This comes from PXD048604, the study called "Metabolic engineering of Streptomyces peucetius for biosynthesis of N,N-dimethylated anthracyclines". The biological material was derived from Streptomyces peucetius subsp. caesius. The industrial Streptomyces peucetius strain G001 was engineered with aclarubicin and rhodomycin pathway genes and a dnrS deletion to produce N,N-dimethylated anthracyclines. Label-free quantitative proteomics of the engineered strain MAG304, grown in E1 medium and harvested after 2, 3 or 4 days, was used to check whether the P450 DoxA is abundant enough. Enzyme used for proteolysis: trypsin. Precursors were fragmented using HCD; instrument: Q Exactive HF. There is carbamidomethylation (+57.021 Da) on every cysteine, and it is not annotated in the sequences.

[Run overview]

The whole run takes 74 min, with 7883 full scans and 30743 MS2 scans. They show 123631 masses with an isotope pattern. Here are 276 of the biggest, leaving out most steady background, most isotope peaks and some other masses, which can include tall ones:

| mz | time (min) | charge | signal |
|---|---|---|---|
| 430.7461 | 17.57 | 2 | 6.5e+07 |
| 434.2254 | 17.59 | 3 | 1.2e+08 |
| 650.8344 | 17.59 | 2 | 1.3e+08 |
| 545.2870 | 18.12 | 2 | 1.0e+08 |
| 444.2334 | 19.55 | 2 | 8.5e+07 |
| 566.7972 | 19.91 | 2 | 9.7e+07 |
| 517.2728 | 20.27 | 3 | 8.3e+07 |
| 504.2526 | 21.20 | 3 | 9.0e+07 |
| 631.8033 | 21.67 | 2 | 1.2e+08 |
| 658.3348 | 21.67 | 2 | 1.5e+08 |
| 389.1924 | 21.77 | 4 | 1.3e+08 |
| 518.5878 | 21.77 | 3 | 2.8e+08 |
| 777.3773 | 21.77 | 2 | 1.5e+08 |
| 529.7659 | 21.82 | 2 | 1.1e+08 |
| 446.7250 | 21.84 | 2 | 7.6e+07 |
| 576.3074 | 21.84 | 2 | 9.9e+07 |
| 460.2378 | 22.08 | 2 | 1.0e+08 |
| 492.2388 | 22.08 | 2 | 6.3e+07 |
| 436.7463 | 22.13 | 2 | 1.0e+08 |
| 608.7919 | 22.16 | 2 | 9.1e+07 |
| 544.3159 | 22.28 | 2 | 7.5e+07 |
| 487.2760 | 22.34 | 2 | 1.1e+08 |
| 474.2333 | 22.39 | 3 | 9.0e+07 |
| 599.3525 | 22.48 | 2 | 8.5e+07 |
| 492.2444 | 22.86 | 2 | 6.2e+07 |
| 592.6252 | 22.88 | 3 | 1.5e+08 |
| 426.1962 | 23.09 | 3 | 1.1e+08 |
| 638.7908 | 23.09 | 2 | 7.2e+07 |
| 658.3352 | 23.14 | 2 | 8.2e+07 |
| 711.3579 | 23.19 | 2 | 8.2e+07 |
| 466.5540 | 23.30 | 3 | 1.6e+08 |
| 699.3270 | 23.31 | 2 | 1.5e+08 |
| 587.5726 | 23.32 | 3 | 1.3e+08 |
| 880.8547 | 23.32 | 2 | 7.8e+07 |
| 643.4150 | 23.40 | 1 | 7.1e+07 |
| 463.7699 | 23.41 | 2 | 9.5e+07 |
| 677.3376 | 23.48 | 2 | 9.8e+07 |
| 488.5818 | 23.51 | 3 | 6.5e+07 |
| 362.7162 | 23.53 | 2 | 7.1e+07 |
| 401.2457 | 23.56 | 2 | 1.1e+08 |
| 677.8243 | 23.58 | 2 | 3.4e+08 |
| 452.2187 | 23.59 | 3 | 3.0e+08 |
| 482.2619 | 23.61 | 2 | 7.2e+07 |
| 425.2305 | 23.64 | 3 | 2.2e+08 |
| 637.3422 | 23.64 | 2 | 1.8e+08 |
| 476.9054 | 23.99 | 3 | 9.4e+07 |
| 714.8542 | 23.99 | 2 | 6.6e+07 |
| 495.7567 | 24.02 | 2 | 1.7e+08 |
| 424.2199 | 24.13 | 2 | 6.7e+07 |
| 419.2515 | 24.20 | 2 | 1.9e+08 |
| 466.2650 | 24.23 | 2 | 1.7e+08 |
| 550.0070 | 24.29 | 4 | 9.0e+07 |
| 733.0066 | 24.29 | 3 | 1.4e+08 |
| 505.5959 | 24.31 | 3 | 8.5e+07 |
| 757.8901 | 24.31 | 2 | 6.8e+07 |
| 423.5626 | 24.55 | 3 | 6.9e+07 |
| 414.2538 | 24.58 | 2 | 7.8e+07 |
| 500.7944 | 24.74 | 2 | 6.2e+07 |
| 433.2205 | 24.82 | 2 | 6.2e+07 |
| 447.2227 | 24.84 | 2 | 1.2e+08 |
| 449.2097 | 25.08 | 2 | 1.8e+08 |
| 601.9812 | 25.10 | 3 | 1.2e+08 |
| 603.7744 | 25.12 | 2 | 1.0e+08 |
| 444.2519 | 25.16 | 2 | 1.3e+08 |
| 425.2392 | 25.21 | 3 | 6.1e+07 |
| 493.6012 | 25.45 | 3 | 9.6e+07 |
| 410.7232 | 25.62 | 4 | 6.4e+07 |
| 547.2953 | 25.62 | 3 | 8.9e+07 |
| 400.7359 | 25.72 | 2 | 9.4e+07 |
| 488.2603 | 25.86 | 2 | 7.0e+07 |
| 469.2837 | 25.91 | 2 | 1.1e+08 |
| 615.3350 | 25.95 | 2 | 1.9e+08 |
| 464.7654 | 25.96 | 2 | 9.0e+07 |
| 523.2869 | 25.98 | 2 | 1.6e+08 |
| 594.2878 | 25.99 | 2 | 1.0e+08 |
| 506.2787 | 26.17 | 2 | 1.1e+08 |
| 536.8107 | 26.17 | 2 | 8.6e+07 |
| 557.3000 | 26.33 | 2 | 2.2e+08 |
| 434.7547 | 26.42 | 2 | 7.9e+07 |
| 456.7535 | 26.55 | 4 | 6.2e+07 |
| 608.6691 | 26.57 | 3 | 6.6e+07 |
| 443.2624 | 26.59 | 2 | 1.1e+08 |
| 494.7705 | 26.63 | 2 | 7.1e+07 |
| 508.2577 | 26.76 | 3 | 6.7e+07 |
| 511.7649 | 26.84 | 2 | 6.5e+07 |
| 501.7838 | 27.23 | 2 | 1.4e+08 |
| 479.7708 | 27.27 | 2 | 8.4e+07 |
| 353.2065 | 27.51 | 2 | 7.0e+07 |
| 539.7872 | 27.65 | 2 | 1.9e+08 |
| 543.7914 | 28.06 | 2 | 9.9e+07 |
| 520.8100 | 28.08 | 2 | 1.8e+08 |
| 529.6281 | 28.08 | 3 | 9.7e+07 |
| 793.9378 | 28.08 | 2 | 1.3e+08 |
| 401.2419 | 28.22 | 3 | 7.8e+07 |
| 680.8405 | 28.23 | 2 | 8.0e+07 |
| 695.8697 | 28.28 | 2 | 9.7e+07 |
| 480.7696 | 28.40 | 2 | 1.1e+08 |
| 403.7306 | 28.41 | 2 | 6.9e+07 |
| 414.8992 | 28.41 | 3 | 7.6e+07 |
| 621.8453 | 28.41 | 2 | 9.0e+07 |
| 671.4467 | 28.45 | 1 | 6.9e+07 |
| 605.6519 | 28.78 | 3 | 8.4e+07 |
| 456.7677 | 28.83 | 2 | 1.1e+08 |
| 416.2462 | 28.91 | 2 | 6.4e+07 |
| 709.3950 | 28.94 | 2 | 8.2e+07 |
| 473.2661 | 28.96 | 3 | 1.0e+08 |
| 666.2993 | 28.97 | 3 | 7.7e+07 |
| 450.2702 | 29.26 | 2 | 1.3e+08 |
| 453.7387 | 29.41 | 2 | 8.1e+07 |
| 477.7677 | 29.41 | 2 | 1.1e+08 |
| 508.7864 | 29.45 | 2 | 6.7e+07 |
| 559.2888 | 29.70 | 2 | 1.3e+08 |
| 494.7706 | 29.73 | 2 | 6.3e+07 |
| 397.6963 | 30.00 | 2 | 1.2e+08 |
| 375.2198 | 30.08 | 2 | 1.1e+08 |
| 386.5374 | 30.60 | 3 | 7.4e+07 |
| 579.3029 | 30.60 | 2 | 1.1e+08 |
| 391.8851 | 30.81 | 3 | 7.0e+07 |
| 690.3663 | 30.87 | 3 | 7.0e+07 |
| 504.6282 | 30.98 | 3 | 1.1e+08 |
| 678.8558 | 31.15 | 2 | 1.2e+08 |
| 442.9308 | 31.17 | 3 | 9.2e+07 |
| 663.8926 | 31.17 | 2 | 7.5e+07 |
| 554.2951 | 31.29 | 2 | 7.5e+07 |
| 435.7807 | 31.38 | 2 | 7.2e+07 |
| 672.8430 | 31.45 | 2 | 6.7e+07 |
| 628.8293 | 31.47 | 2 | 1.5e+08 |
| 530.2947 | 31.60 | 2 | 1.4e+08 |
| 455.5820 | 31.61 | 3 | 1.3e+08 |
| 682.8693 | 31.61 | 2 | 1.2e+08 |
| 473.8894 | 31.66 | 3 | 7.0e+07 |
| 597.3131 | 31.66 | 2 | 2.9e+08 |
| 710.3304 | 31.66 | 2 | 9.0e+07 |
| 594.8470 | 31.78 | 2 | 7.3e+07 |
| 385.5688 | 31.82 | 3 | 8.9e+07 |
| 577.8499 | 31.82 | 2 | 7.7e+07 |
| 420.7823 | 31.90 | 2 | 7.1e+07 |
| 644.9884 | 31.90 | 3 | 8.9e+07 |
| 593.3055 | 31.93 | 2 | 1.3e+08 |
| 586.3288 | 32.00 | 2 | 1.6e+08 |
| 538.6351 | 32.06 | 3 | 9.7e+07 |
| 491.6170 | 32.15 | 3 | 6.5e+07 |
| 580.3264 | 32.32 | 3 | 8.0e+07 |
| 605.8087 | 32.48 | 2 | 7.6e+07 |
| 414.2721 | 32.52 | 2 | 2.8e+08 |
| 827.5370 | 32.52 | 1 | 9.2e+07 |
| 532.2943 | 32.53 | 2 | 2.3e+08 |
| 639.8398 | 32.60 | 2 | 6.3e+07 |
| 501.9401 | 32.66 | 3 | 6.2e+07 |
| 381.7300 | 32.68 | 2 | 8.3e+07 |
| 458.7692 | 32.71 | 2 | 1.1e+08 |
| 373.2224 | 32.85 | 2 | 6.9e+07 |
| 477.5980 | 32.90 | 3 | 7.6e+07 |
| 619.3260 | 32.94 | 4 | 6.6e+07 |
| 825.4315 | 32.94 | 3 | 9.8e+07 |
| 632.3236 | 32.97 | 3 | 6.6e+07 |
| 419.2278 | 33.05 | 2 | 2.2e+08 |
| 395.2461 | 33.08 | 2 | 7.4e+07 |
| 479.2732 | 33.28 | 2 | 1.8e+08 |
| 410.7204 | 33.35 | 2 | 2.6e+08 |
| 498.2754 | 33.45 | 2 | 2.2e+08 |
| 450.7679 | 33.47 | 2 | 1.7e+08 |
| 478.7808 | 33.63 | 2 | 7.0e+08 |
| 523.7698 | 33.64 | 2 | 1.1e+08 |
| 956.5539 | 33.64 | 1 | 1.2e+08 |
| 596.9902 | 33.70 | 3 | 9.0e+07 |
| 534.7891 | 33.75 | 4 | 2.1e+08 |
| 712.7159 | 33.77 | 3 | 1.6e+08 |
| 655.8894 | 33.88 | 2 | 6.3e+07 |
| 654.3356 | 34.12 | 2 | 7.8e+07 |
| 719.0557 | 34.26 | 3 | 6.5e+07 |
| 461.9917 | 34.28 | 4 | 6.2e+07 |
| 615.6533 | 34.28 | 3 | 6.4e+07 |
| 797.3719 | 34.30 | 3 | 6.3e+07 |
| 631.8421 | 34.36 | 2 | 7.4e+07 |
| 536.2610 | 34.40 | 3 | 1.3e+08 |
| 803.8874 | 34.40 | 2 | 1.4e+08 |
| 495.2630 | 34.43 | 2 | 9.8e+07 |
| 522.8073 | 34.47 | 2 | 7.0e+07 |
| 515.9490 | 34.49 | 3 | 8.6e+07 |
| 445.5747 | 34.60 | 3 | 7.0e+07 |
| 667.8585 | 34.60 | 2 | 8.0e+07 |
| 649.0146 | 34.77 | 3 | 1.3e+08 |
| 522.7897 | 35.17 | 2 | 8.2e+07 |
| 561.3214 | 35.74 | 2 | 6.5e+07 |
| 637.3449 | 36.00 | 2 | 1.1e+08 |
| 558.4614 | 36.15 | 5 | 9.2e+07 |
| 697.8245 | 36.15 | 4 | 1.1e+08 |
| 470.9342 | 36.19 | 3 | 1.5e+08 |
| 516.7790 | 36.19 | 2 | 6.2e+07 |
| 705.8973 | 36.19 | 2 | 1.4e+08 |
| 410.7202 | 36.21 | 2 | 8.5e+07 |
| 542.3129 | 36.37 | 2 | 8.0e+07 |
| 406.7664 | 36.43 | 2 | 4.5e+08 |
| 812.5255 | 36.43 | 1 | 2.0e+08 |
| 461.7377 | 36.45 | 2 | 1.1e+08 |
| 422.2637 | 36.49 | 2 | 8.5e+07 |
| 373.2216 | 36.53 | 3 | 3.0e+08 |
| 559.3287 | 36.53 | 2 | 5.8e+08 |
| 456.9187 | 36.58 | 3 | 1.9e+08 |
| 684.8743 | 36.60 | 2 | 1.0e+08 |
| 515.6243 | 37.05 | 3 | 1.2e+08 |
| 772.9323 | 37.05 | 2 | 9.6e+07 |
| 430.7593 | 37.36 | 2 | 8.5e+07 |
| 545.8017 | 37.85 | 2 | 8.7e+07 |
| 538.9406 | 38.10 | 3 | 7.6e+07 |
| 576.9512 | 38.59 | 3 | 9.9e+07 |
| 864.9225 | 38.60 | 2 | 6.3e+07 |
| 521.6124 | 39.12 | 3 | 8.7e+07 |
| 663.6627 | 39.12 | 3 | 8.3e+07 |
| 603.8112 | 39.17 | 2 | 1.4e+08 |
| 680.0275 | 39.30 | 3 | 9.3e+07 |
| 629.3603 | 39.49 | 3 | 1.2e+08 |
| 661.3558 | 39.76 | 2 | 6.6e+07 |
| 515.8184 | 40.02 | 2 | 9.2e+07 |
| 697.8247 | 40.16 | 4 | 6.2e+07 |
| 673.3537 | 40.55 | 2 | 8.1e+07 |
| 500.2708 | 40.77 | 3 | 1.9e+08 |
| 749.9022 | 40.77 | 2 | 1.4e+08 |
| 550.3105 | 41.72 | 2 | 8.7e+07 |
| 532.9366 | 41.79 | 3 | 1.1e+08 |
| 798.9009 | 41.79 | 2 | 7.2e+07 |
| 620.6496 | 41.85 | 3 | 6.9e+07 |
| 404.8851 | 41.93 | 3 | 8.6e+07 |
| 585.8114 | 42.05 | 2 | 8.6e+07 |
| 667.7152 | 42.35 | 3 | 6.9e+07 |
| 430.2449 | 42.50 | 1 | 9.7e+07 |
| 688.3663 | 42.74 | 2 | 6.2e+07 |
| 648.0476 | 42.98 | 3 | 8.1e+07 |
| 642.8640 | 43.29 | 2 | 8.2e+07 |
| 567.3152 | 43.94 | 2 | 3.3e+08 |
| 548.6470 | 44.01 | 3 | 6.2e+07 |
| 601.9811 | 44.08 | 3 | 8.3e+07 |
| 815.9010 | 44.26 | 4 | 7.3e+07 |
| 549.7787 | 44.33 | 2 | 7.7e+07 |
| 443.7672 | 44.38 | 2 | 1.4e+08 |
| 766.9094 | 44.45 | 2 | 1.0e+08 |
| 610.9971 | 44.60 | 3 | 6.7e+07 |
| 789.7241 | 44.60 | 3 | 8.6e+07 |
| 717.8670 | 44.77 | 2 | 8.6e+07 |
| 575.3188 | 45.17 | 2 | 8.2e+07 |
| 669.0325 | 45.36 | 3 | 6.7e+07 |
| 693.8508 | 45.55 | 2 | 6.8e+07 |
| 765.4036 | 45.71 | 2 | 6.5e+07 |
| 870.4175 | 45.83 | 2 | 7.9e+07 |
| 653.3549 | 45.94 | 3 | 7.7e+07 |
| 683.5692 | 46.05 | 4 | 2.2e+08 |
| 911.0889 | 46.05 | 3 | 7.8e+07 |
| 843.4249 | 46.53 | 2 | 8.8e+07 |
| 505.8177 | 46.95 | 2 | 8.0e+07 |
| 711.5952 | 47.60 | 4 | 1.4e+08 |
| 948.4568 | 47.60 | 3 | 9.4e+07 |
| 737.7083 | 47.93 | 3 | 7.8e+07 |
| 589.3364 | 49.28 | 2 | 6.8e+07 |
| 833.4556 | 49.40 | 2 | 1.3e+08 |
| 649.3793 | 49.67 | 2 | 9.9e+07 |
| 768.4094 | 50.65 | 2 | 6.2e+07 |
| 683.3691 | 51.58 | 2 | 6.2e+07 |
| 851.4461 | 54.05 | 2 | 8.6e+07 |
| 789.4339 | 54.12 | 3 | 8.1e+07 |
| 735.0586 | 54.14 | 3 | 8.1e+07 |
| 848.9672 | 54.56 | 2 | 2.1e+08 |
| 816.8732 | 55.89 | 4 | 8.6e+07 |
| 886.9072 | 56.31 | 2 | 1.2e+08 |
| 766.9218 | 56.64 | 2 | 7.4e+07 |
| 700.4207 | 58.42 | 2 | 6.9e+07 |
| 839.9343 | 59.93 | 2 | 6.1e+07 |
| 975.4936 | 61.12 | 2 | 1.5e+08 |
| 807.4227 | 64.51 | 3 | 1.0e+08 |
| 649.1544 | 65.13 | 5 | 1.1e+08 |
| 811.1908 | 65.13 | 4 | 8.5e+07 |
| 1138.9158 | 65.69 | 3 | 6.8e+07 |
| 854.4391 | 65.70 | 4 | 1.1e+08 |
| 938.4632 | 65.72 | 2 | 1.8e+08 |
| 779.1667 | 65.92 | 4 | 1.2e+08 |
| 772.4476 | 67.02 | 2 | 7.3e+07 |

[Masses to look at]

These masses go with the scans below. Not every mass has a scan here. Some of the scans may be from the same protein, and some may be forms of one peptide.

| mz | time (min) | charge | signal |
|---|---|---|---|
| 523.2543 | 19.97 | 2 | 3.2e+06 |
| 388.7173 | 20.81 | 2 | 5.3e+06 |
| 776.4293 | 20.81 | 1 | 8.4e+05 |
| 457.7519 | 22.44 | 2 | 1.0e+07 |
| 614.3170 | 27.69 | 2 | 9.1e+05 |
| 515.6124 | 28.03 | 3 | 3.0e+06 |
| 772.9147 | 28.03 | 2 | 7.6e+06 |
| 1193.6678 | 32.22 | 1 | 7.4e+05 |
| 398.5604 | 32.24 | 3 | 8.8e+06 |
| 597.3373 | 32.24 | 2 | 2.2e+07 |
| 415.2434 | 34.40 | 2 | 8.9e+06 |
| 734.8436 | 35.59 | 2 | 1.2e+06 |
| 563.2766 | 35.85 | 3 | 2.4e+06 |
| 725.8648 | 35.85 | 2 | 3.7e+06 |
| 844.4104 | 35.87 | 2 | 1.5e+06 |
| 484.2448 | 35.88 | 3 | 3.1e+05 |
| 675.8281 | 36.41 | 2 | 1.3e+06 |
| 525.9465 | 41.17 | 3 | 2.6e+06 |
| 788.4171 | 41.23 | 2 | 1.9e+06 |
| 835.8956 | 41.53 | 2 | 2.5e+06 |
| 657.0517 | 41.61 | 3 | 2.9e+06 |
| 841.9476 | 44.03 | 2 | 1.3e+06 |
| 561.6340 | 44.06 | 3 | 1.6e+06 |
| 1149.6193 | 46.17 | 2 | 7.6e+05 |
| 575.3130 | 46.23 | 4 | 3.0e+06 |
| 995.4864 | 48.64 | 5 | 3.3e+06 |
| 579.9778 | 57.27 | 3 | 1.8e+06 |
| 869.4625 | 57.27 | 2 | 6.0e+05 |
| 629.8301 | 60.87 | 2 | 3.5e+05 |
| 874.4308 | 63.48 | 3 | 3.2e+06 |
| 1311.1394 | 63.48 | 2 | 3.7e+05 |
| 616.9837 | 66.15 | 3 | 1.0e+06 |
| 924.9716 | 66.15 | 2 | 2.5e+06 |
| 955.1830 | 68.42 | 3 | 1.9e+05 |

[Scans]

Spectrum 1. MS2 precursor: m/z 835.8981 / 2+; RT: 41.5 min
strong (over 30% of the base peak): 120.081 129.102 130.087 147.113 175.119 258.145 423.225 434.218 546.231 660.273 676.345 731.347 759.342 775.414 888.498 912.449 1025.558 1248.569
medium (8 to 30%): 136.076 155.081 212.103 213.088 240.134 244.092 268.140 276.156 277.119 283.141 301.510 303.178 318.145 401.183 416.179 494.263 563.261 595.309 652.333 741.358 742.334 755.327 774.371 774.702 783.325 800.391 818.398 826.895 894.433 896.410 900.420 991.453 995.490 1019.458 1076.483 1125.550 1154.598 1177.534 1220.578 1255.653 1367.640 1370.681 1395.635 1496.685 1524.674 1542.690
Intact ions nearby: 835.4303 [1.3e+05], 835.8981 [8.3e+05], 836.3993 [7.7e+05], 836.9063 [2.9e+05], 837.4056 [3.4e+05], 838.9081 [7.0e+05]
Peak annotations:
147.113,y1
276.156,y2
423.225,y3
494.263,y4
595.309,y5
652.333,y6
912.449,y8
1125.550,y10
268.140,b2
546.231,b4
660.273,b5
759.342,b6
1019.458,b8
1076.483,b9
1177.534,b10
1248.569,b11
1395.635,b12
1524.674,b13
129.102,y1-H2O
130.087,y1-NH3
258.145,y2-H2O
894.433,y8-H2O
731.347,a6
1220.578,a11
1367.640,a12
1496.685,a13
826.895,prec-H2O²⁺
277.119,int. FE
318.145,int. PYG
120.081,imm(F)
136.076,imm(Y)
Peptide: [Gln->pyro-Glu]-QRYDNVPYGTAFEK, very high

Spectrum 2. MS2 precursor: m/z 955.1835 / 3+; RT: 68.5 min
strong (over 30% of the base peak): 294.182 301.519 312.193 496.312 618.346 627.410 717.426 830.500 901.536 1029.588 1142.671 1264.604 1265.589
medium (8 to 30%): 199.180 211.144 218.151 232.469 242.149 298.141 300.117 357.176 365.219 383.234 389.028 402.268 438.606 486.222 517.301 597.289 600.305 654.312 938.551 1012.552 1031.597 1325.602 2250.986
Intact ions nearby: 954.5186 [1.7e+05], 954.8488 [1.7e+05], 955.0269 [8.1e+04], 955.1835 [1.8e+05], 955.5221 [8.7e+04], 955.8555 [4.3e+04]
Peak annotations:
218.151,y2
402.268,y4
517.301,y5
618.346,y6
717.426,y7
830.500,y8
901.536,y9
1029.588,y10
1142.671,y11
1012.552,y10-NH3
199.180,a2
Peptide: LLDDAAYEKVN[Deamidated]AVSTQIQALVTDALAK selected as M+2, low or LLDDAAYEKVNAVSTQIQALVTDALAK selected as M+3, very low or LLDDAAYEKVNAVSTQ[Deamidated]IQALVTDALAK selected as M+2, very low
Either deamidation, or the instrument picked a heavier isotope.

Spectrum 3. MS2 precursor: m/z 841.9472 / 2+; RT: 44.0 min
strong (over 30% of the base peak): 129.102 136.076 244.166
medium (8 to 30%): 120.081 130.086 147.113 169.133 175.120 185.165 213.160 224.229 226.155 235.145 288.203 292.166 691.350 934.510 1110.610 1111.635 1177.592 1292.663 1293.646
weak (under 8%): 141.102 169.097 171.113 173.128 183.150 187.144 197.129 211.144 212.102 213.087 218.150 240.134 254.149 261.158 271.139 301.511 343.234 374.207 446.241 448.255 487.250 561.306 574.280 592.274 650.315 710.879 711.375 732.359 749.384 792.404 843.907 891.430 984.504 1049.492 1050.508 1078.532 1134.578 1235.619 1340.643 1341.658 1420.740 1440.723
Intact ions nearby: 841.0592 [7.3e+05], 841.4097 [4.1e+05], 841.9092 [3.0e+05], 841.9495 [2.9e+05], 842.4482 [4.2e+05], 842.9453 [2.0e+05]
Peak annotations:
147.113,y1
244.166,y2
343.234,y3
561.306,y5
934.510,y8
1134.578,y10
1235.619,y11
1292.663,y12
1420.740,y13
710.879,y13²⁺
792.404,y14²⁺
448.255,b4
749.384,b7
1340.643,b12
129.102,y1-H2O
130.086,y1-NH3
226.155,y2-H2O
374.207,b3-NH3
732.359,b7-NH3
235.145,a2
691.350,int. PLYSMV
136.076,imm(Y)
711.375,y13²⁺ iso1
1341.658,b12 iso1
Peptide: VYKGTAEPLYSMVPK, very high
Source protein: ABC transporter substrate-binding protein (OGH68_05380, A0ABY6I5C6)

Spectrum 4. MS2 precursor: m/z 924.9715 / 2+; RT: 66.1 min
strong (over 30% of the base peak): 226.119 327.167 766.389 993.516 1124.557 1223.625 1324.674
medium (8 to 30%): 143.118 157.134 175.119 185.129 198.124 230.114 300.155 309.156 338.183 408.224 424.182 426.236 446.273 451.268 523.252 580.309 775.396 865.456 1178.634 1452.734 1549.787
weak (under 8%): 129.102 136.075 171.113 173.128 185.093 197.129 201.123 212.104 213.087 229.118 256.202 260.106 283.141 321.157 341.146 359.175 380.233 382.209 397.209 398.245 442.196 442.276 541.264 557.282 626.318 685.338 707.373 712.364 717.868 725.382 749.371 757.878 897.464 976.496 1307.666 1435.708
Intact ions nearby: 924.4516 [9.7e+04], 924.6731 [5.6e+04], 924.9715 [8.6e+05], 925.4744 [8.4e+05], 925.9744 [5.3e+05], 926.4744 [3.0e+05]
Peak annotations:
175.119,y1
338.183,y2
451.268,y3
580.309,y4
766.389,y5
865.456,y6
993.516,y7
1124.557,y8
1223.625,y9
1324.674,y10
1452.734,y11
1549.787,y12
775.396,y12²⁺
185.129,b2
300.155,b3
397.209,b4
626.318,b6
725.382,b7
321.157,y2-NH3
976.496,y7-NH3
1435.708,y11-NH3
717.868,y11-H2O²⁺
707.373,b7-H2O
157.134,a2
173.128,int. TV-CO
185.093,int. DP-CO
198.124,int. PQ-CO
201.123,int. TV
212.104,int. QT-H2O
213.087,int. DP
226.119,int. PQ
229.118,int. LD
230.114,int. QT
260.106,int. MQ
309.156,int. PQT-H2O
327.167,int. PQT
341.146,int. DPQ
359.175,int. VMQ
426.236,int. PQTV
442.196,int. DPQT
685.338,int. PQTVMQ
136.075,imm(Y)
Peptide: ALDPQTVMQVWELYR, very high
Source protein: ABC transporter substrate-binding protein (OGH68_05380, A0ABY6I5C6)

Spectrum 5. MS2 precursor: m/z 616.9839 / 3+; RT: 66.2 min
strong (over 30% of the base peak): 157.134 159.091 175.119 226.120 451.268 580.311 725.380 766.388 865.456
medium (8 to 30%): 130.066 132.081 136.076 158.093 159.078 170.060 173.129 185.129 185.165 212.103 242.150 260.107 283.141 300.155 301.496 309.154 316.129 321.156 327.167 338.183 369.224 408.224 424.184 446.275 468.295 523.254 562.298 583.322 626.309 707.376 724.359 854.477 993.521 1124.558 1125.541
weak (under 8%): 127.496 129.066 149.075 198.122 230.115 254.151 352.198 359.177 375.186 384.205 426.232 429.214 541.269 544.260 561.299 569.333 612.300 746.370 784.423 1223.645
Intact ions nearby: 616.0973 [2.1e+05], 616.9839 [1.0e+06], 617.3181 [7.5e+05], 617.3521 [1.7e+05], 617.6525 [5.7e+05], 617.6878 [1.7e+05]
The same neutral mass as scan 4, at another charge and at about the same time. Shared peaks include that scan's y1, y2, y3, y4, y5, y6, y7 and y8.
Peak annotations:
175.119,y1
338.183,y2
451.268,y3
580.311,y4
766.388,y5
865.456,y6
993.521,y7
1124.558,y8
185.129,b2
300.155,b3
626.309,b6
725.380,b7
158.093,y1-NH3
321.156,y2-NH3
562.298,y4-H2O
375.186,y5-NH3²⁺
707.376,b7-H2O
157.134,a2
198.122,int. PQ-CO
212.103,int. QT-H2O
226.120,int. PQ
230.115,int. QT
260.107,int. MQ
309.154,int. PQT-H2O
316.129,int. WE
327.167,int. PQT
359.177,int. VMQ
426.232,int. PQTV
429.214,int. WEL
136.076,imm(Y)
159.091,imm(W)
Peptide: ALDPQTVMQVWELYR, very high
Source protein: ABC transporter substrate-binding protein (OGH68_05380, A0ABY6I5C6)

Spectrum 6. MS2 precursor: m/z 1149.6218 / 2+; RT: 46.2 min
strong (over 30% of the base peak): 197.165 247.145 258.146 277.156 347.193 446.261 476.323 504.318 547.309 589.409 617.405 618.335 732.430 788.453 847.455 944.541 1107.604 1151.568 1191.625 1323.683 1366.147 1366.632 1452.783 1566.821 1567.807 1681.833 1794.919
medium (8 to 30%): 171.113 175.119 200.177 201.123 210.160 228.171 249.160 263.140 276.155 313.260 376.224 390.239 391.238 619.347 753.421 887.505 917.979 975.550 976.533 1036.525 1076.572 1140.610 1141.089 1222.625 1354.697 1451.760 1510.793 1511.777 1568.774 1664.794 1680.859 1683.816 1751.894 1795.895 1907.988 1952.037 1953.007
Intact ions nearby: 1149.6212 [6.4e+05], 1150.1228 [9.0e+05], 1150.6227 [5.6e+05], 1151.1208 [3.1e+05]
Peak annotations:
276.155,y2
347.193,y3
446.261,y4
547.309,y5
618.335,y6
788.453,y8
887.505,y9
944.541,y10
1107.604,y11
1222.625,y12
1323.683,y13
1451.760,y14
1566.821,y15
1681.833,y16
1794.919,y17
1907.988,y18
228.171,b2
391.238,b3
504.318,b4
617.405,b5
732.430,b6
847.455,b7
975.550,b8
1191.625,b10
1354.697,b11
1510.793,b13
1567.807,b14
1680.859,b15
1751.894,b16
1952.037,b18
976.533,b18²⁺
1076.572,b20²⁺
258.146,y2-H2O
1664.794,y16-NH3
210.160,b2-H2O
917.979,b17-H2O²⁺
200.177,a2
476.323,a4
589.409,a5
1140.610,prec-H2O²⁺
1141.089,prec-NH3²⁺
171.113,int. GL
201.123,int. TV
249.160,int. YL-CO
263.140,int. VY
277.156,int. YL
376.224,int. VYL
390.239,int. YLI
Peptide: KVYLIDDKTDYGVGLATVAEK, very high

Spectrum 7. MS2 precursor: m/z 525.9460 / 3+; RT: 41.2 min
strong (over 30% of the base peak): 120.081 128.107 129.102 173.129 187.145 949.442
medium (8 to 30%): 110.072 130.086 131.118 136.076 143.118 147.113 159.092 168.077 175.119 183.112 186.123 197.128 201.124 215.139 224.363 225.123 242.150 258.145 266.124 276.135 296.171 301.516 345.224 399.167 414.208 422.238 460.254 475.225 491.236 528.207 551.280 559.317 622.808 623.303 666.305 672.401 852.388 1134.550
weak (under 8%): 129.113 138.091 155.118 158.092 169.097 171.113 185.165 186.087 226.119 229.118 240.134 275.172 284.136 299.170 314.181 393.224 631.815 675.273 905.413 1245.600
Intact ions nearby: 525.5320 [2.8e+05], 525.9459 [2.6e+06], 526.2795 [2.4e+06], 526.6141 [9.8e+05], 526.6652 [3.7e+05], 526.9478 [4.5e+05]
Peak annotations:
147.113,y1
275.172,y2
138.091,y2²⁺
422.238,y3
551.280,y4
666.305,y5
852.388,y6
949.442,y7
475.225,y7²⁺
1134.550,y9
631.815,y10²⁺
201.124,b2
129.102,y1-H2O
130.086,y1-NH3
258.145,y2-NH3
1245.600,y10-NH3
622.808,y10-H2O²⁺
623.303,y10-NH3²⁺
183.112,b2-H2O
173.129,a2
158.092,int. QG-CO
186.087,int. QG
186.123,int. GK
187.145,int. TI-CO
197.128,int. TI-H2O
215.139,int. TI
242.150,int. IQ
276.135,int. FQ
299.170,int. IQG
314.181,int. QGK
399.167,int. PWD
528.207,int. PWDE
675.273,int. PWDEF
120.081,imm(F)
159.092,imm(W)
Peptide: VTIQGKPWDEFQK, very high
Source protein: ABC transporter substrate-binding protein (OGH68_05380, A0ABY6I5C6)

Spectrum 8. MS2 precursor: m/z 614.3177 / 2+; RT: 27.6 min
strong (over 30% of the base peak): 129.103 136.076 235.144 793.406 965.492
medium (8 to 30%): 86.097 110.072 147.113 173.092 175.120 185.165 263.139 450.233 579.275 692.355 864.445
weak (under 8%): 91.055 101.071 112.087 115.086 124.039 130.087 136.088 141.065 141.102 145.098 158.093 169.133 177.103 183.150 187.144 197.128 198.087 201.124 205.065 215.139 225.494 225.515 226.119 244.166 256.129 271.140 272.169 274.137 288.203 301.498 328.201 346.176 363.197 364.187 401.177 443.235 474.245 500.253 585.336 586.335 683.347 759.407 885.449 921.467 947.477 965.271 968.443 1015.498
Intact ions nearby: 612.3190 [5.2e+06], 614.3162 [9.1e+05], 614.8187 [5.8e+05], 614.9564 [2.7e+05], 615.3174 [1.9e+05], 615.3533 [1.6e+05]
Peak annotations:
175.120,y1
363.197,y3
450.233,y4
579.275,y5
692.355,y6
793.406,y7
864.445,y8
965.492,y9
263.139,b2
364.187,b3
158.093,y1-NH3
947.477,y9-H2O
474.245,y9-H2O²⁺
346.176,b3-H2O
235.144,a2
145.098,int. TA-CO
173.092,int. TA
187.144,int. TI-CO
197.128,int. TI-H2O
201.124,int. VT
215.139,int. TI
86.097,imm(L/I)
112.087,imm(R-NH3)
136.076,imm(Y)
Peptide: YVTATIESTSR, very high
Source protein: FAD-dependent oxidoreductase (OGH68_29170, A0ABY6IH14)

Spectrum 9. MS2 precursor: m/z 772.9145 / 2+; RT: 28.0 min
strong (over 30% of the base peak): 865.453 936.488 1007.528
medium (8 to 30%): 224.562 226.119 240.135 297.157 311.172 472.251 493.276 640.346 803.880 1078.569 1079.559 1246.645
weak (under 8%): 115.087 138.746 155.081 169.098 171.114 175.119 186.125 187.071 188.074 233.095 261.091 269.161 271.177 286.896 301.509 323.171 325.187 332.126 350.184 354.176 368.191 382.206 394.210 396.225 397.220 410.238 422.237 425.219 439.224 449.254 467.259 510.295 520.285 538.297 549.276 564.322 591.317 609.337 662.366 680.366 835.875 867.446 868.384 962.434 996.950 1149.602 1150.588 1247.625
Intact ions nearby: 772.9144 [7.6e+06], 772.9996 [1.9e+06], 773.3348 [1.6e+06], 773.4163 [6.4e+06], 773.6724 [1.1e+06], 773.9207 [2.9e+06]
Peak annotations:
175.119,y1
472.251,y4
640.346,y6
865.453,y8
936.488,y9
1007.528,y10
1078.569,y11
1149.602,y12
1246.645,y13
171.114,b2
396.225,b5
467.259,b6
538.297,b7
609.337,b8
680.366,b9
449.254,b6-H2O
520.285,b7-H2O
591.317,b8-H2O
662.366,b9-H2O
155.081,int. GP
169.098,int. PA
226.119,int. PQ
240.135,int. PAA
297.157,int. APQ
311.172,int. PAAA
323.171,int. PQP
368.191,int. AAPQ
382.206,int. PAAAA
394.210,int. APQP
Peptide: LGAGPAAAAPQPAPAER, very high

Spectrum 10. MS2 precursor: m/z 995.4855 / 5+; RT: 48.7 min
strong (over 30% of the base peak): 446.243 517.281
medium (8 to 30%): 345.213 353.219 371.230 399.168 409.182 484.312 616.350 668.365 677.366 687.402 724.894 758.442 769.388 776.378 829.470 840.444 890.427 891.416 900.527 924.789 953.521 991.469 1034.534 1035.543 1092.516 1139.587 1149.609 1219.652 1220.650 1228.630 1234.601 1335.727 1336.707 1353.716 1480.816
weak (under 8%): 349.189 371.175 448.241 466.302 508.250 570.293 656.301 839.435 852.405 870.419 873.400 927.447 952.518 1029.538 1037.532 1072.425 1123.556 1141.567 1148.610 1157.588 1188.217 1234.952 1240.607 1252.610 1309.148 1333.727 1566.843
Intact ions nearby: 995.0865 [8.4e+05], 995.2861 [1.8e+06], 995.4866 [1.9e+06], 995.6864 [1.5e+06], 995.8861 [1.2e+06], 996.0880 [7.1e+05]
Peak annotations: none made
Peptide: no peptide assigned

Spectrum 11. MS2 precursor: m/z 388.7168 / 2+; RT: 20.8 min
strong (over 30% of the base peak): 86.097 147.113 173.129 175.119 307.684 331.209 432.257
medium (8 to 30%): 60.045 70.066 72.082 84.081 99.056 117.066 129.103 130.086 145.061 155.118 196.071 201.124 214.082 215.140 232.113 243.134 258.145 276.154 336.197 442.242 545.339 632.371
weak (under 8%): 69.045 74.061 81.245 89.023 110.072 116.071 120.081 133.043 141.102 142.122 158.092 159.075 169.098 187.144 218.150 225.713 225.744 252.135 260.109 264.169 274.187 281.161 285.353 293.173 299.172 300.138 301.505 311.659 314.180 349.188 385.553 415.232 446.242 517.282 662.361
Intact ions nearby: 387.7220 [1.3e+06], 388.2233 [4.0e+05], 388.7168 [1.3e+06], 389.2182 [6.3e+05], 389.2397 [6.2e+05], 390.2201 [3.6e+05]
Peak annotations:
175.119,y1
274.187,y2
331.209,y3
432.257,y4
545.339,y5
632.371,y6
145.061,b2
158.092,y1-NH3
314.180,y3-NH3
415.232,y4-NH3
264.169,y5-H2O²⁺
307.684,y6-H2O²⁺
214.082,b3-H2O
117.066,a2
159.075,int. TG
173.129,int. SI-CO
187.144,int. IT-CO
201.124,int. SI
215.140,int. IT
258.145,int. TGV
60.045,imm(S)
72.082,imm(V)
74.061,imm(T)
86.097,imm(L/I)
Peptide: GSSITGVR, very high

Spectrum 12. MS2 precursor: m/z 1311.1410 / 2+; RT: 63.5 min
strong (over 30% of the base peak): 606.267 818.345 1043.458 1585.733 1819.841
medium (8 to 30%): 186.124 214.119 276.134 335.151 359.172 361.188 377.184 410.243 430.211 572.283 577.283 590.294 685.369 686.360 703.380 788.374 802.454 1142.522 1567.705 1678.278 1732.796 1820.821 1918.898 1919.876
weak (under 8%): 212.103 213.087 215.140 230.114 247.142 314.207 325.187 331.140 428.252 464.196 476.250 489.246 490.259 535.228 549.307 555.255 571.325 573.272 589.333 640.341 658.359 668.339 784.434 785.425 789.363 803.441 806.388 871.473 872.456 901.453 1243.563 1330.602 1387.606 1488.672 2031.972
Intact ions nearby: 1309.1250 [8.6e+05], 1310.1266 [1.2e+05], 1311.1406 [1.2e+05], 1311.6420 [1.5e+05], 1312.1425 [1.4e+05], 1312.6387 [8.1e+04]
Peak annotations:
335.151,y2
464.196,y3
535.228,y4
606.267,y5
818.345,y7
1043.458,y9
1142.522,y10
1243.563,y11
1330.602,y12
1387.606,y13
1488.672,y14
1585.733,y15
1732.796,y16
1819.841,y17
1918.898,y18
2031.972,y19
214.119,b2
361.188,b3
489.246,b4
590.294,b5
703.380,b6
802.454,b7
1567.705,y15-H2O
572.283,b5-H2O
573.272,b5-NH3
685.369,b6-H2O
686.360,b6-NH3
784.434,b7-H2O
785.425,b7-NH3
871.473,b8-H2O
872.456,b8-NH3
186.124,a2
212.103,int. QT-H2O
213.087,int. PD
215.140,int. TL
230.114,int. QT
247.142,int. VF
276.134,int. FQ
314.207,int. TLV
325.187,int. VPQ
359.172,int. FQT-H2O
377.184,int. FQT
476.250,int. VFQT
Peptide: NVFQTLVSFPTGSTVPQPDAAECR, very high
Source protein: ABC transporter substrate-binding protein (OGH68_05380, A0ABY6I5C6)

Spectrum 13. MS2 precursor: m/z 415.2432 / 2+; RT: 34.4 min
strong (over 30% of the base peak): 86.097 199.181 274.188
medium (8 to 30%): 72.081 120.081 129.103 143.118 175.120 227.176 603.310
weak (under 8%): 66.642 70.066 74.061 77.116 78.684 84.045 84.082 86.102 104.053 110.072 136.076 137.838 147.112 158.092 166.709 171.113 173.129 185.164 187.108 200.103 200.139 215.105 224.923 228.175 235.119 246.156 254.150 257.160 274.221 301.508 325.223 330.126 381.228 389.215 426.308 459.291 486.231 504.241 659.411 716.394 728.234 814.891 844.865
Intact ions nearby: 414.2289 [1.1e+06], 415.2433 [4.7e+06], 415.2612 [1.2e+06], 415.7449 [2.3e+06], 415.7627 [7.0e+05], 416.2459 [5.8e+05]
Peak annotations:
175.120,y1
274.188,y2
389.215,y3
504.241,y4
603.310,y5
716.394,y6
227.176,b2
158.092,y1-NH3
257.160,y2-NH3
486.231,y4-H2O
199.181,a2
187.108,int. VD-CO
215.105,int. VD
72.081,imm(V)
86.097,imm(L/I)
Peptide: LLVDDVR, low or ILVDDVR, low
The sequence fits with Ile and with Leu.
Source protein: ABC transporter substrate-binding protein (OGH68_05380, A0ABY6I5C6)

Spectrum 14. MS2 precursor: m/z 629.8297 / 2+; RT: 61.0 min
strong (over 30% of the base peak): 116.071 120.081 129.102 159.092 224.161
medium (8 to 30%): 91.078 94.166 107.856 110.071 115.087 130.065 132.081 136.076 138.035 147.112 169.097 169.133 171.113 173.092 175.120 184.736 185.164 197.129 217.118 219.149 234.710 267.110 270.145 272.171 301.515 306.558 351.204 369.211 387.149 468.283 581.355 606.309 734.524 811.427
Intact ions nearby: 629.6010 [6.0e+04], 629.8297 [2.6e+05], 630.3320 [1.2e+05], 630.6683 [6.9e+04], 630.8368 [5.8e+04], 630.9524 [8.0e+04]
Peak annotations: none made
Peptide: unidentified

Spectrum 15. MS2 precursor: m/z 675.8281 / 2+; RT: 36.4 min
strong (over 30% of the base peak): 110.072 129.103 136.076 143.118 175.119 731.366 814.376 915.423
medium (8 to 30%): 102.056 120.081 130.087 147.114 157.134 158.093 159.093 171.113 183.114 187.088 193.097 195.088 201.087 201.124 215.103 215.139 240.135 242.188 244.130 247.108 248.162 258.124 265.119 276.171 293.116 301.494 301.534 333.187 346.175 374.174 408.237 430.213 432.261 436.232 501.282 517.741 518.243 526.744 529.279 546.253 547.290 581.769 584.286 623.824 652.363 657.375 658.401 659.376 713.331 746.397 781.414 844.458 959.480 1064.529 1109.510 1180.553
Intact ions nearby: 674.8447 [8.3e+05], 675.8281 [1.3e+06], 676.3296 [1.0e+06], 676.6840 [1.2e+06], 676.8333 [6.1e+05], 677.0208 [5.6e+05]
Peak annotations:
175.119,y1
584.286,y4
713.331,y5
814.376,y6
915.423,y7
526.744,y8²⁺
1109.510,y9
1180.553,y10
171.113,b2
436.232,b5
158.093,y1-NH3
517.741,y8-H2O²⁺
546.253,y9-H2O²⁺
581.769,y10-H2O²⁺
143.118,a2
408.237,a5
102.056,imm(E)
110.072,imm(H)
120.081,imm(F)
518.243,y8-H2O²⁺ iso1
Peptide: GIAGHTTEFFDR, very high
Source protein: ABC transporter substrate-binding protein (OGH68_05380, A0ABY6I5C6)

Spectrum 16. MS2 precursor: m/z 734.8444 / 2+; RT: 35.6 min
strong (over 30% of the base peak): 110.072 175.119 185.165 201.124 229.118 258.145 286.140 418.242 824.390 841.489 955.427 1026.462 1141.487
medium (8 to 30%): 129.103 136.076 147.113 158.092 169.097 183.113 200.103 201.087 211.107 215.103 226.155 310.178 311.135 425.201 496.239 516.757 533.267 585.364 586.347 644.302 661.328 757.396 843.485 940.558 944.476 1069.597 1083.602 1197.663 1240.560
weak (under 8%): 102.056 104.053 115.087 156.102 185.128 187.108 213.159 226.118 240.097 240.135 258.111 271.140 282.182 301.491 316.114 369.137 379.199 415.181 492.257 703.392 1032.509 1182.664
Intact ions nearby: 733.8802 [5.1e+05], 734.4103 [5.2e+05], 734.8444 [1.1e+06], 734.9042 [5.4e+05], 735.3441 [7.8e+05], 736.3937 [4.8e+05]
Peak annotations:
175.119,y1
418.242,y4
533.267,y5
661.328,y6
824.390,y7
955.427,y8
1026.462,y9
1141.487,y10
1240.560,y11
229.118,b2
158.092,y1-NH3
644.302,y6-NH3
211.107,b2-H2O
310.178,b3-H2O
425.201,b4-H2O
496.239,b5-H2O
102.056,a1
201.124,a2
187.108,int. VD-CO
215.103,int. VD
286.140,int. VDA
104.053,imm(M)
136.076,imm(Y)
Peptide: EVVDAMYQDSGVR, very high

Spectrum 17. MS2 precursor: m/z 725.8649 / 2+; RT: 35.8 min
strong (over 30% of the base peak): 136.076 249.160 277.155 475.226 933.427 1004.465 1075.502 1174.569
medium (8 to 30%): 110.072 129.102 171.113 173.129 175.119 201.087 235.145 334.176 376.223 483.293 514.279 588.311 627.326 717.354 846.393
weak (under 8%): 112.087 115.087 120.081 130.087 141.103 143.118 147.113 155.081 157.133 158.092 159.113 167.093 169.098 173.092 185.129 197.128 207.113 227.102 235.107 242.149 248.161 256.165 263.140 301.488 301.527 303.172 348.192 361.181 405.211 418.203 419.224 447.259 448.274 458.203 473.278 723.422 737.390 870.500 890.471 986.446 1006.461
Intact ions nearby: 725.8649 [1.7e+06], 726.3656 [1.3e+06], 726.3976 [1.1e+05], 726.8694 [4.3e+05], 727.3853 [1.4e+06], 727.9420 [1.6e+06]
Peak annotations:
175.119,y1
361.181,y3
418.203,y4
475.226,y5
588.311,y6
717.354,y7
846.393,y8
933.427,y9
1004.465,y10
1075.502,y11
1174.569,y12
277.155,b2
376.223,b3
447.259,b4
158.092,y1-NH3
458.203,y5-NH3
986.446,y10-H2O
249.160,a2
143.118,int. VA-CO
171.113,int. VA
235.145,int. YV-CO
242.149,int. VAA
263.140,int. YV
334.176,int. YVA
405.211,int. YVAA
112.087,imm(R-NH3)
136.076,imm(Y)
Peptide: LYVAASEEIGGGER, very high
Source protein: ABC transporter substrate-binding protein (OGH68_05380, A0ABY6I5C6)

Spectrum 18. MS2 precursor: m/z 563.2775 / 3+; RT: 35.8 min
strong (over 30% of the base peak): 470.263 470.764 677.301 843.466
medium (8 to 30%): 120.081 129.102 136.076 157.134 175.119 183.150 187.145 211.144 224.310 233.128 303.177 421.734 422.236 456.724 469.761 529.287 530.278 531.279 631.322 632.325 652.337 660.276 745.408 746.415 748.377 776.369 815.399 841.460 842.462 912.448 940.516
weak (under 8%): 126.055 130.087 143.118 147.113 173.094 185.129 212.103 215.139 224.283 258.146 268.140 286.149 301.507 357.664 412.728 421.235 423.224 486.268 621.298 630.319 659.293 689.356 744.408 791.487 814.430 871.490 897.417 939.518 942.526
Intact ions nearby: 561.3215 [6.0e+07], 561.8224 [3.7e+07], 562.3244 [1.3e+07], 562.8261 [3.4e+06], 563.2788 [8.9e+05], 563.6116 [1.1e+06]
Against scan 1, the neutral mass is about 17.03 Da heavier. The peaks in common include scan 1's y1, y3, y6 and y8. Moved by the same mass: scan 1's b5 to 677.301, b6 to 776.369.
Peak annotations:
147.113,y1
423.224,y3
652.337,y6
815.399,y7
912.448,y8
456.724,y8²⁺
677.301,b5
776.369,b6
129.102,y1-H2O
130.087,y1-NH3
258.146,y2-H2O
268.140,b2-NH3
659.293,b5-H2O
660.276,b5-NH3
748.377,a6
120.081,imm(F)
136.076,imm(Y)
Peptide: QRYDNVPYGTAFEK, high

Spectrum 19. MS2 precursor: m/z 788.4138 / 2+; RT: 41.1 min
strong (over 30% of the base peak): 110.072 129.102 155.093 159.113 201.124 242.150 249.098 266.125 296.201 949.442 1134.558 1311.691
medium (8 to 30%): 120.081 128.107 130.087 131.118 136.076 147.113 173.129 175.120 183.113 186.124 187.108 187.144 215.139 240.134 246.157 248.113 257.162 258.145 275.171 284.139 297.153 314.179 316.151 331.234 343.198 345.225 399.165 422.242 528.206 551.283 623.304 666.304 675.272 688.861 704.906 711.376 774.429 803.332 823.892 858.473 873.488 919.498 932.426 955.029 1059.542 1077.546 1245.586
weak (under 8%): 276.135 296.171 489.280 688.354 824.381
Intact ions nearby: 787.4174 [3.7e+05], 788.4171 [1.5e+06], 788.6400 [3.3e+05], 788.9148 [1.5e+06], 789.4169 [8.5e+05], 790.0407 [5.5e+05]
The same neutral mass as scan 7, in a different charge state and at about the same time. Recurring here: scan 7's b2, y1, y2, y3, y4, y5, y7 and y9.
Peak annotations:
147.113,y1
275.171,y2
422.242,y3
551.283,y4
666.304,y5
949.442,y7
1077.546,y8
1134.558,y9
688.354,y11²⁺
201.124,b2
129.102,y1-H2O
130.087,y1-NH3
257.162,y2-H2O
258.145,y2-NH3
1245.586,y10-NH3
623.304,y10-NH3²⁺
183.113,b2-H2O
173.129,a2
343.198,int. TIQ
399.165,int. PWD
528.206,int. PWDE
803.332,int. PWDEFQ
120.081,imm(F)
688.861,y11²⁺ iso1
Peptide: VTIQGKPWDEFQK, very high
Source protein: ABC transporter substrate-binding protein (OGH68_05380, A0ABY6I5C6)

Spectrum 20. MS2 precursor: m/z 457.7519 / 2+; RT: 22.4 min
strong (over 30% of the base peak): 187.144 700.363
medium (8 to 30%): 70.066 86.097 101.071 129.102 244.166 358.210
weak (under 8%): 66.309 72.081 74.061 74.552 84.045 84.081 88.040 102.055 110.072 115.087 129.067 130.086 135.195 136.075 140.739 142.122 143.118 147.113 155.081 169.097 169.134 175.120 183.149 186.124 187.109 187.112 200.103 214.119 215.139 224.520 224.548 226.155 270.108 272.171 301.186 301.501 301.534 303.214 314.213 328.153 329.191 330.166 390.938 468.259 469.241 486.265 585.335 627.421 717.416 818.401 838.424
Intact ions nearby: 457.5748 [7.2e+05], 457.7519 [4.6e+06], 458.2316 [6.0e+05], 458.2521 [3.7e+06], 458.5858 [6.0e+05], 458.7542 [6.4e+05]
Peak annotations:
147.113,y1
244.166,y2
301.186,y3
358.210,y4
486.265,y5
585.335,y6
700.363,y7
215.139,b2
330.166,b3
129.102,y1-H2O
130.086,y1-NH3
226.155,y2-H2O
469.241,y5-NH3
74.061,a1
187.144,a2
155.081,int. GP
70.066,imm(P)
72.081,imm(V)
84.045,imm(Q-NH3)
84.081,imm(K-NH3)
86.097,imm(L/I)
88.040,imm(D)
101.071,imm(Q)
Peptide: TIDVQGGPK, very high
Source protein: ABC transporter substrate-binding protein (OGH68_05380, A0ABY6I5C6)

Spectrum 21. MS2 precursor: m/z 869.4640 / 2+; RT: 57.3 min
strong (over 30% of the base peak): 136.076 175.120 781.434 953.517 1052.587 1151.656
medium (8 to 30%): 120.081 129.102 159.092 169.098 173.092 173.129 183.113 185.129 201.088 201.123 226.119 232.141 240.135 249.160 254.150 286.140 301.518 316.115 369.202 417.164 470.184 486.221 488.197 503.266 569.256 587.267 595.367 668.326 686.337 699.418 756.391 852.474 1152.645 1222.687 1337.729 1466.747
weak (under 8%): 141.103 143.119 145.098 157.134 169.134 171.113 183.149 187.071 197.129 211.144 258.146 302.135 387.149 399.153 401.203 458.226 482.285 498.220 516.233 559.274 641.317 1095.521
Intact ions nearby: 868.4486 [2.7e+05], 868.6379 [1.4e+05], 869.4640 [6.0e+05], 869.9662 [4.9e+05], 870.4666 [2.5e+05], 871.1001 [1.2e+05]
Peak annotations:
175.120,y1
232.141,y2
369.202,y3
482.285,y4
595.367,y5
781.434,y7
852.474,y8
953.517,y9
1052.587,y10
1151.656,y11
1222.687,y12
1337.729,y13
1466.747,y14
201.123,b2
401.203,b4
516.233,b5
587.267,b6
686.337,b7
183.113,b2-H2O
254.150,b3-H2O
498.220,b5-H2O
569.256,b6-H2O
668.326,b7-H2O
173.129,a2
559.274,a6
143.119,int. AV-CO
145.098,int. TA-CO
171.113,int. AV
173.092,int. TA
187.071,int. DA
201.088,int. AE
286.140,int. DAV
302.135,int. TAE
316.115,int. AED
387.149,int. AEDA
417.164,int. TAED
Peptide: VTAEDAVVTAGELLHGR, very high

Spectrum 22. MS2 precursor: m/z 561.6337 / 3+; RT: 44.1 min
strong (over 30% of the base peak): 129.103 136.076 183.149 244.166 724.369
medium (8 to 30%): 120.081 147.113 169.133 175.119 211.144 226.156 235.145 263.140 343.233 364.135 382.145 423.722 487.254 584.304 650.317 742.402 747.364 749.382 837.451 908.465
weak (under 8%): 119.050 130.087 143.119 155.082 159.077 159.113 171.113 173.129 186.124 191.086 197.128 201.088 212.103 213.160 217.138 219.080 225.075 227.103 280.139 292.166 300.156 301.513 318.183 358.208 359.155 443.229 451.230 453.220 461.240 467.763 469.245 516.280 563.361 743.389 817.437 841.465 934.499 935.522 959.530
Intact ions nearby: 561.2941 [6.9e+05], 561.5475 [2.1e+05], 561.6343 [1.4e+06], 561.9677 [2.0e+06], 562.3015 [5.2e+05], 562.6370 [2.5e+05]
Same neutral mass as scan 3, at another charge and at about the same time. The peaks in common include scan 3's b7, y1, y2, y3 and y8.
Peak annotations:
147.113,y1
244.166,y2
343.233,y3
724.369,y6
837.451,y7
934.499,y8
467.763,y8²⁺
263.140,b2
749.382,b7
423.722,b8²⁺
959.530,b9
129.103,y1-H2O
130.087,y1-NH3
226.156,y2-H2O
235.145,a2
159.077,int. GT
169.133,int. VP-CO
183.149,int. PL-CO
186.124,int. KG
191.086,int. SM-CO
197.128,int. VP
201.088,int. AE
211.144,int. PL
219.080,int. SM
227.103,int. EP
292.166,int. YK
358.208,int. KGTA
359.155,int. GTAE
364.135,int. YSM-H2O
382.145,int. YSM
461.240,int. PLYS
136.076,imm(Y)
Peptide: VYKGTAEPLYSMVPK, very high
Source protein: ABC transporter substrate-binding protein (OGH68_05380, A0ABY6I5C6)

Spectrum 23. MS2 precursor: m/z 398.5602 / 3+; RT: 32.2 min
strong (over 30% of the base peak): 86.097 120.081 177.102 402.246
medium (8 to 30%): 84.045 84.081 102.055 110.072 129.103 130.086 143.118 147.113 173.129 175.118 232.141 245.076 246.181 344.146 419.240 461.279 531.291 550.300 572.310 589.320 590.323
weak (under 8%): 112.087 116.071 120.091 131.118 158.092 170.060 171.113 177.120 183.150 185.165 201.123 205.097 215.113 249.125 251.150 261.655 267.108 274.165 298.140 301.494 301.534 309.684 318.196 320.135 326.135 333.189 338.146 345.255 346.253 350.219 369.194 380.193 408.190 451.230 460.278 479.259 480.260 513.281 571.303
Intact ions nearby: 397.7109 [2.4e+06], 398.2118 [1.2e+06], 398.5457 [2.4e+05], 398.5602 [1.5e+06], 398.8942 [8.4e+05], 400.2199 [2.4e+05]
Peak annotations:
175.118,y1
232.141,y2
402.246,y4
531.291,y5
350.219,b3
479.259,b4
550.300,b5
158.092,y1-NH3
215.113,y2-NH3
513.281,y5-H2O
185.165,a2
320.135,int. HEA-H2O
338.146,int. HEA
380.193,int. IHE
451.230,int. IHEA
84.045,imm(E-H2O)
86.097,imm(L/I)
102.055,imm(E)
110.072,imm(H)
112.087,imm(R-NH3)
Peptide: VIHEALEGIGR, very high

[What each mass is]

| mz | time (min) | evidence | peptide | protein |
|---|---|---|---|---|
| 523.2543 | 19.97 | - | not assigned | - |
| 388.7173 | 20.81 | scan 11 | GSSITGVR | - |
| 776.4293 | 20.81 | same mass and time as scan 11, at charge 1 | GSSITGVR | - |
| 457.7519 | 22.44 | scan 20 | TIDVQGGPK | ABC transporter substrate-binding protein (A0ABY6I5C6) |
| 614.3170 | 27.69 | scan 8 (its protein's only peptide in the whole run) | YVTATIESTSR | FAD-dependent oxidoreductase (A0ABY6IH14) (rests on one peptide) |
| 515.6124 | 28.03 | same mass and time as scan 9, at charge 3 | LGAGPAAAAPQPAPAER | - |
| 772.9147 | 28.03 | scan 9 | LGAGPAAAAPQPAPAER | - |
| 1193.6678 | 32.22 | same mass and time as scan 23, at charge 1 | VIHEALEGIGR | - |
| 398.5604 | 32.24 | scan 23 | VIHEALEGIGR | - |
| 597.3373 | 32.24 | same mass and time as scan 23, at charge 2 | VIHEALEGIGR | - |
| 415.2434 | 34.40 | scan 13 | LLVDDVR (I or L uncertain) | ABC transporter substrate-binding protein (A0ABY6I5C6) |
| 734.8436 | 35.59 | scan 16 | EVVDAMYQDSGVR | - |
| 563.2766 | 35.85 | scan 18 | QRYDNVPYGTAFEK | - |
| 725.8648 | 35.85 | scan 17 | LYVAASEEIGGGER | ABC transporter substrate-binding protein (A0ABY6I5C6) |
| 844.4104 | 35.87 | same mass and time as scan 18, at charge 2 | QRYDNVPYGTAFEK | - |
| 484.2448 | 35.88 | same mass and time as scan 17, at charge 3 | LYVAASEEIGGGER | ABC transporter substrate-binding protein (A0ABY6I5C6) |
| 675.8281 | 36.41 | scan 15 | GIAGHTTEFFDR | ABC transporter substrate-binding protein (A0ABY6I5C6) |
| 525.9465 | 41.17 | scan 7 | VTIQGKPWDEFQK | ABC transporter substrate-binding protein (A0ABY6I5C6) |
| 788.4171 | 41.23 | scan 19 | VTIQGKPWDEFQK | ABC transporter substrate-binding protein (A0ABY6I5C6) |
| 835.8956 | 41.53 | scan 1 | [Gln->pyro-Glu]-QRYDNVPYGTAFEK | - |
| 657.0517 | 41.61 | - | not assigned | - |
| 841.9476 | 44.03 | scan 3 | VYKGTAEPLYSMVPK | ABC transporter substrate-binding protein (A0ABY6I5C6) |
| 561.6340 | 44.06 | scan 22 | VYKGTAEPLYSMVPK | ABC transporter substrate-binding protein (A0ABY6I5C6) |
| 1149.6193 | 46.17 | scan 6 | KVYLIDDKTDYGVGLATVAEK | - |
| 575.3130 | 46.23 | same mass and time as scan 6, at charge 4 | KVYLIDDKTDYGVGLATVAEK | - |
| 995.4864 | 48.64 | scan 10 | not assigned | - |
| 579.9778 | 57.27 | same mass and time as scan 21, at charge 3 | VTAEDAVVTAGELLHGR | - |
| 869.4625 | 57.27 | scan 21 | VTAEDAVVTAGELLHGR | - |
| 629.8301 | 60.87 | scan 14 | not assigned | - |
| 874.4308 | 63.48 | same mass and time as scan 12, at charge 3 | NVFQTLVSFPTGSTVPQPDAAECR | ABC transporter substrate-binding protein (A0ABY6I5C6) |
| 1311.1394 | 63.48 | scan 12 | NVFQTLVSFPTGSTVPQPDAAECR | ABC transporter substrate-binding protein (A0ABY6I5C6) |
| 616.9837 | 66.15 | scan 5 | ALDPQTVMQVWELYR | ABC transporter substrate-binding protein (A0ABY6I5C6) |
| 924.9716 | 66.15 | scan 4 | ALDPQTVMQVWELYR | ABC transporter substrate-binding protein (A0ABY6I5C6) |
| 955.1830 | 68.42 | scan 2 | LLDDAAYEKVN[Deamidated]AVSTQIQALVTDALAK selected as M+2 (uncertain) | - |

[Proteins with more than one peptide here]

- Scans 3, 4, 5, 7, 12, 13, 15, 17, 19, 20 and 22: 8 peptides of ABC transporter substrate-binding protein (OGH68_05380, A0ABY6I5C6). These scans cover residues 62-85, 124-132, 313-339, 395-407, 477-483 and 492-520 of its 524 residues.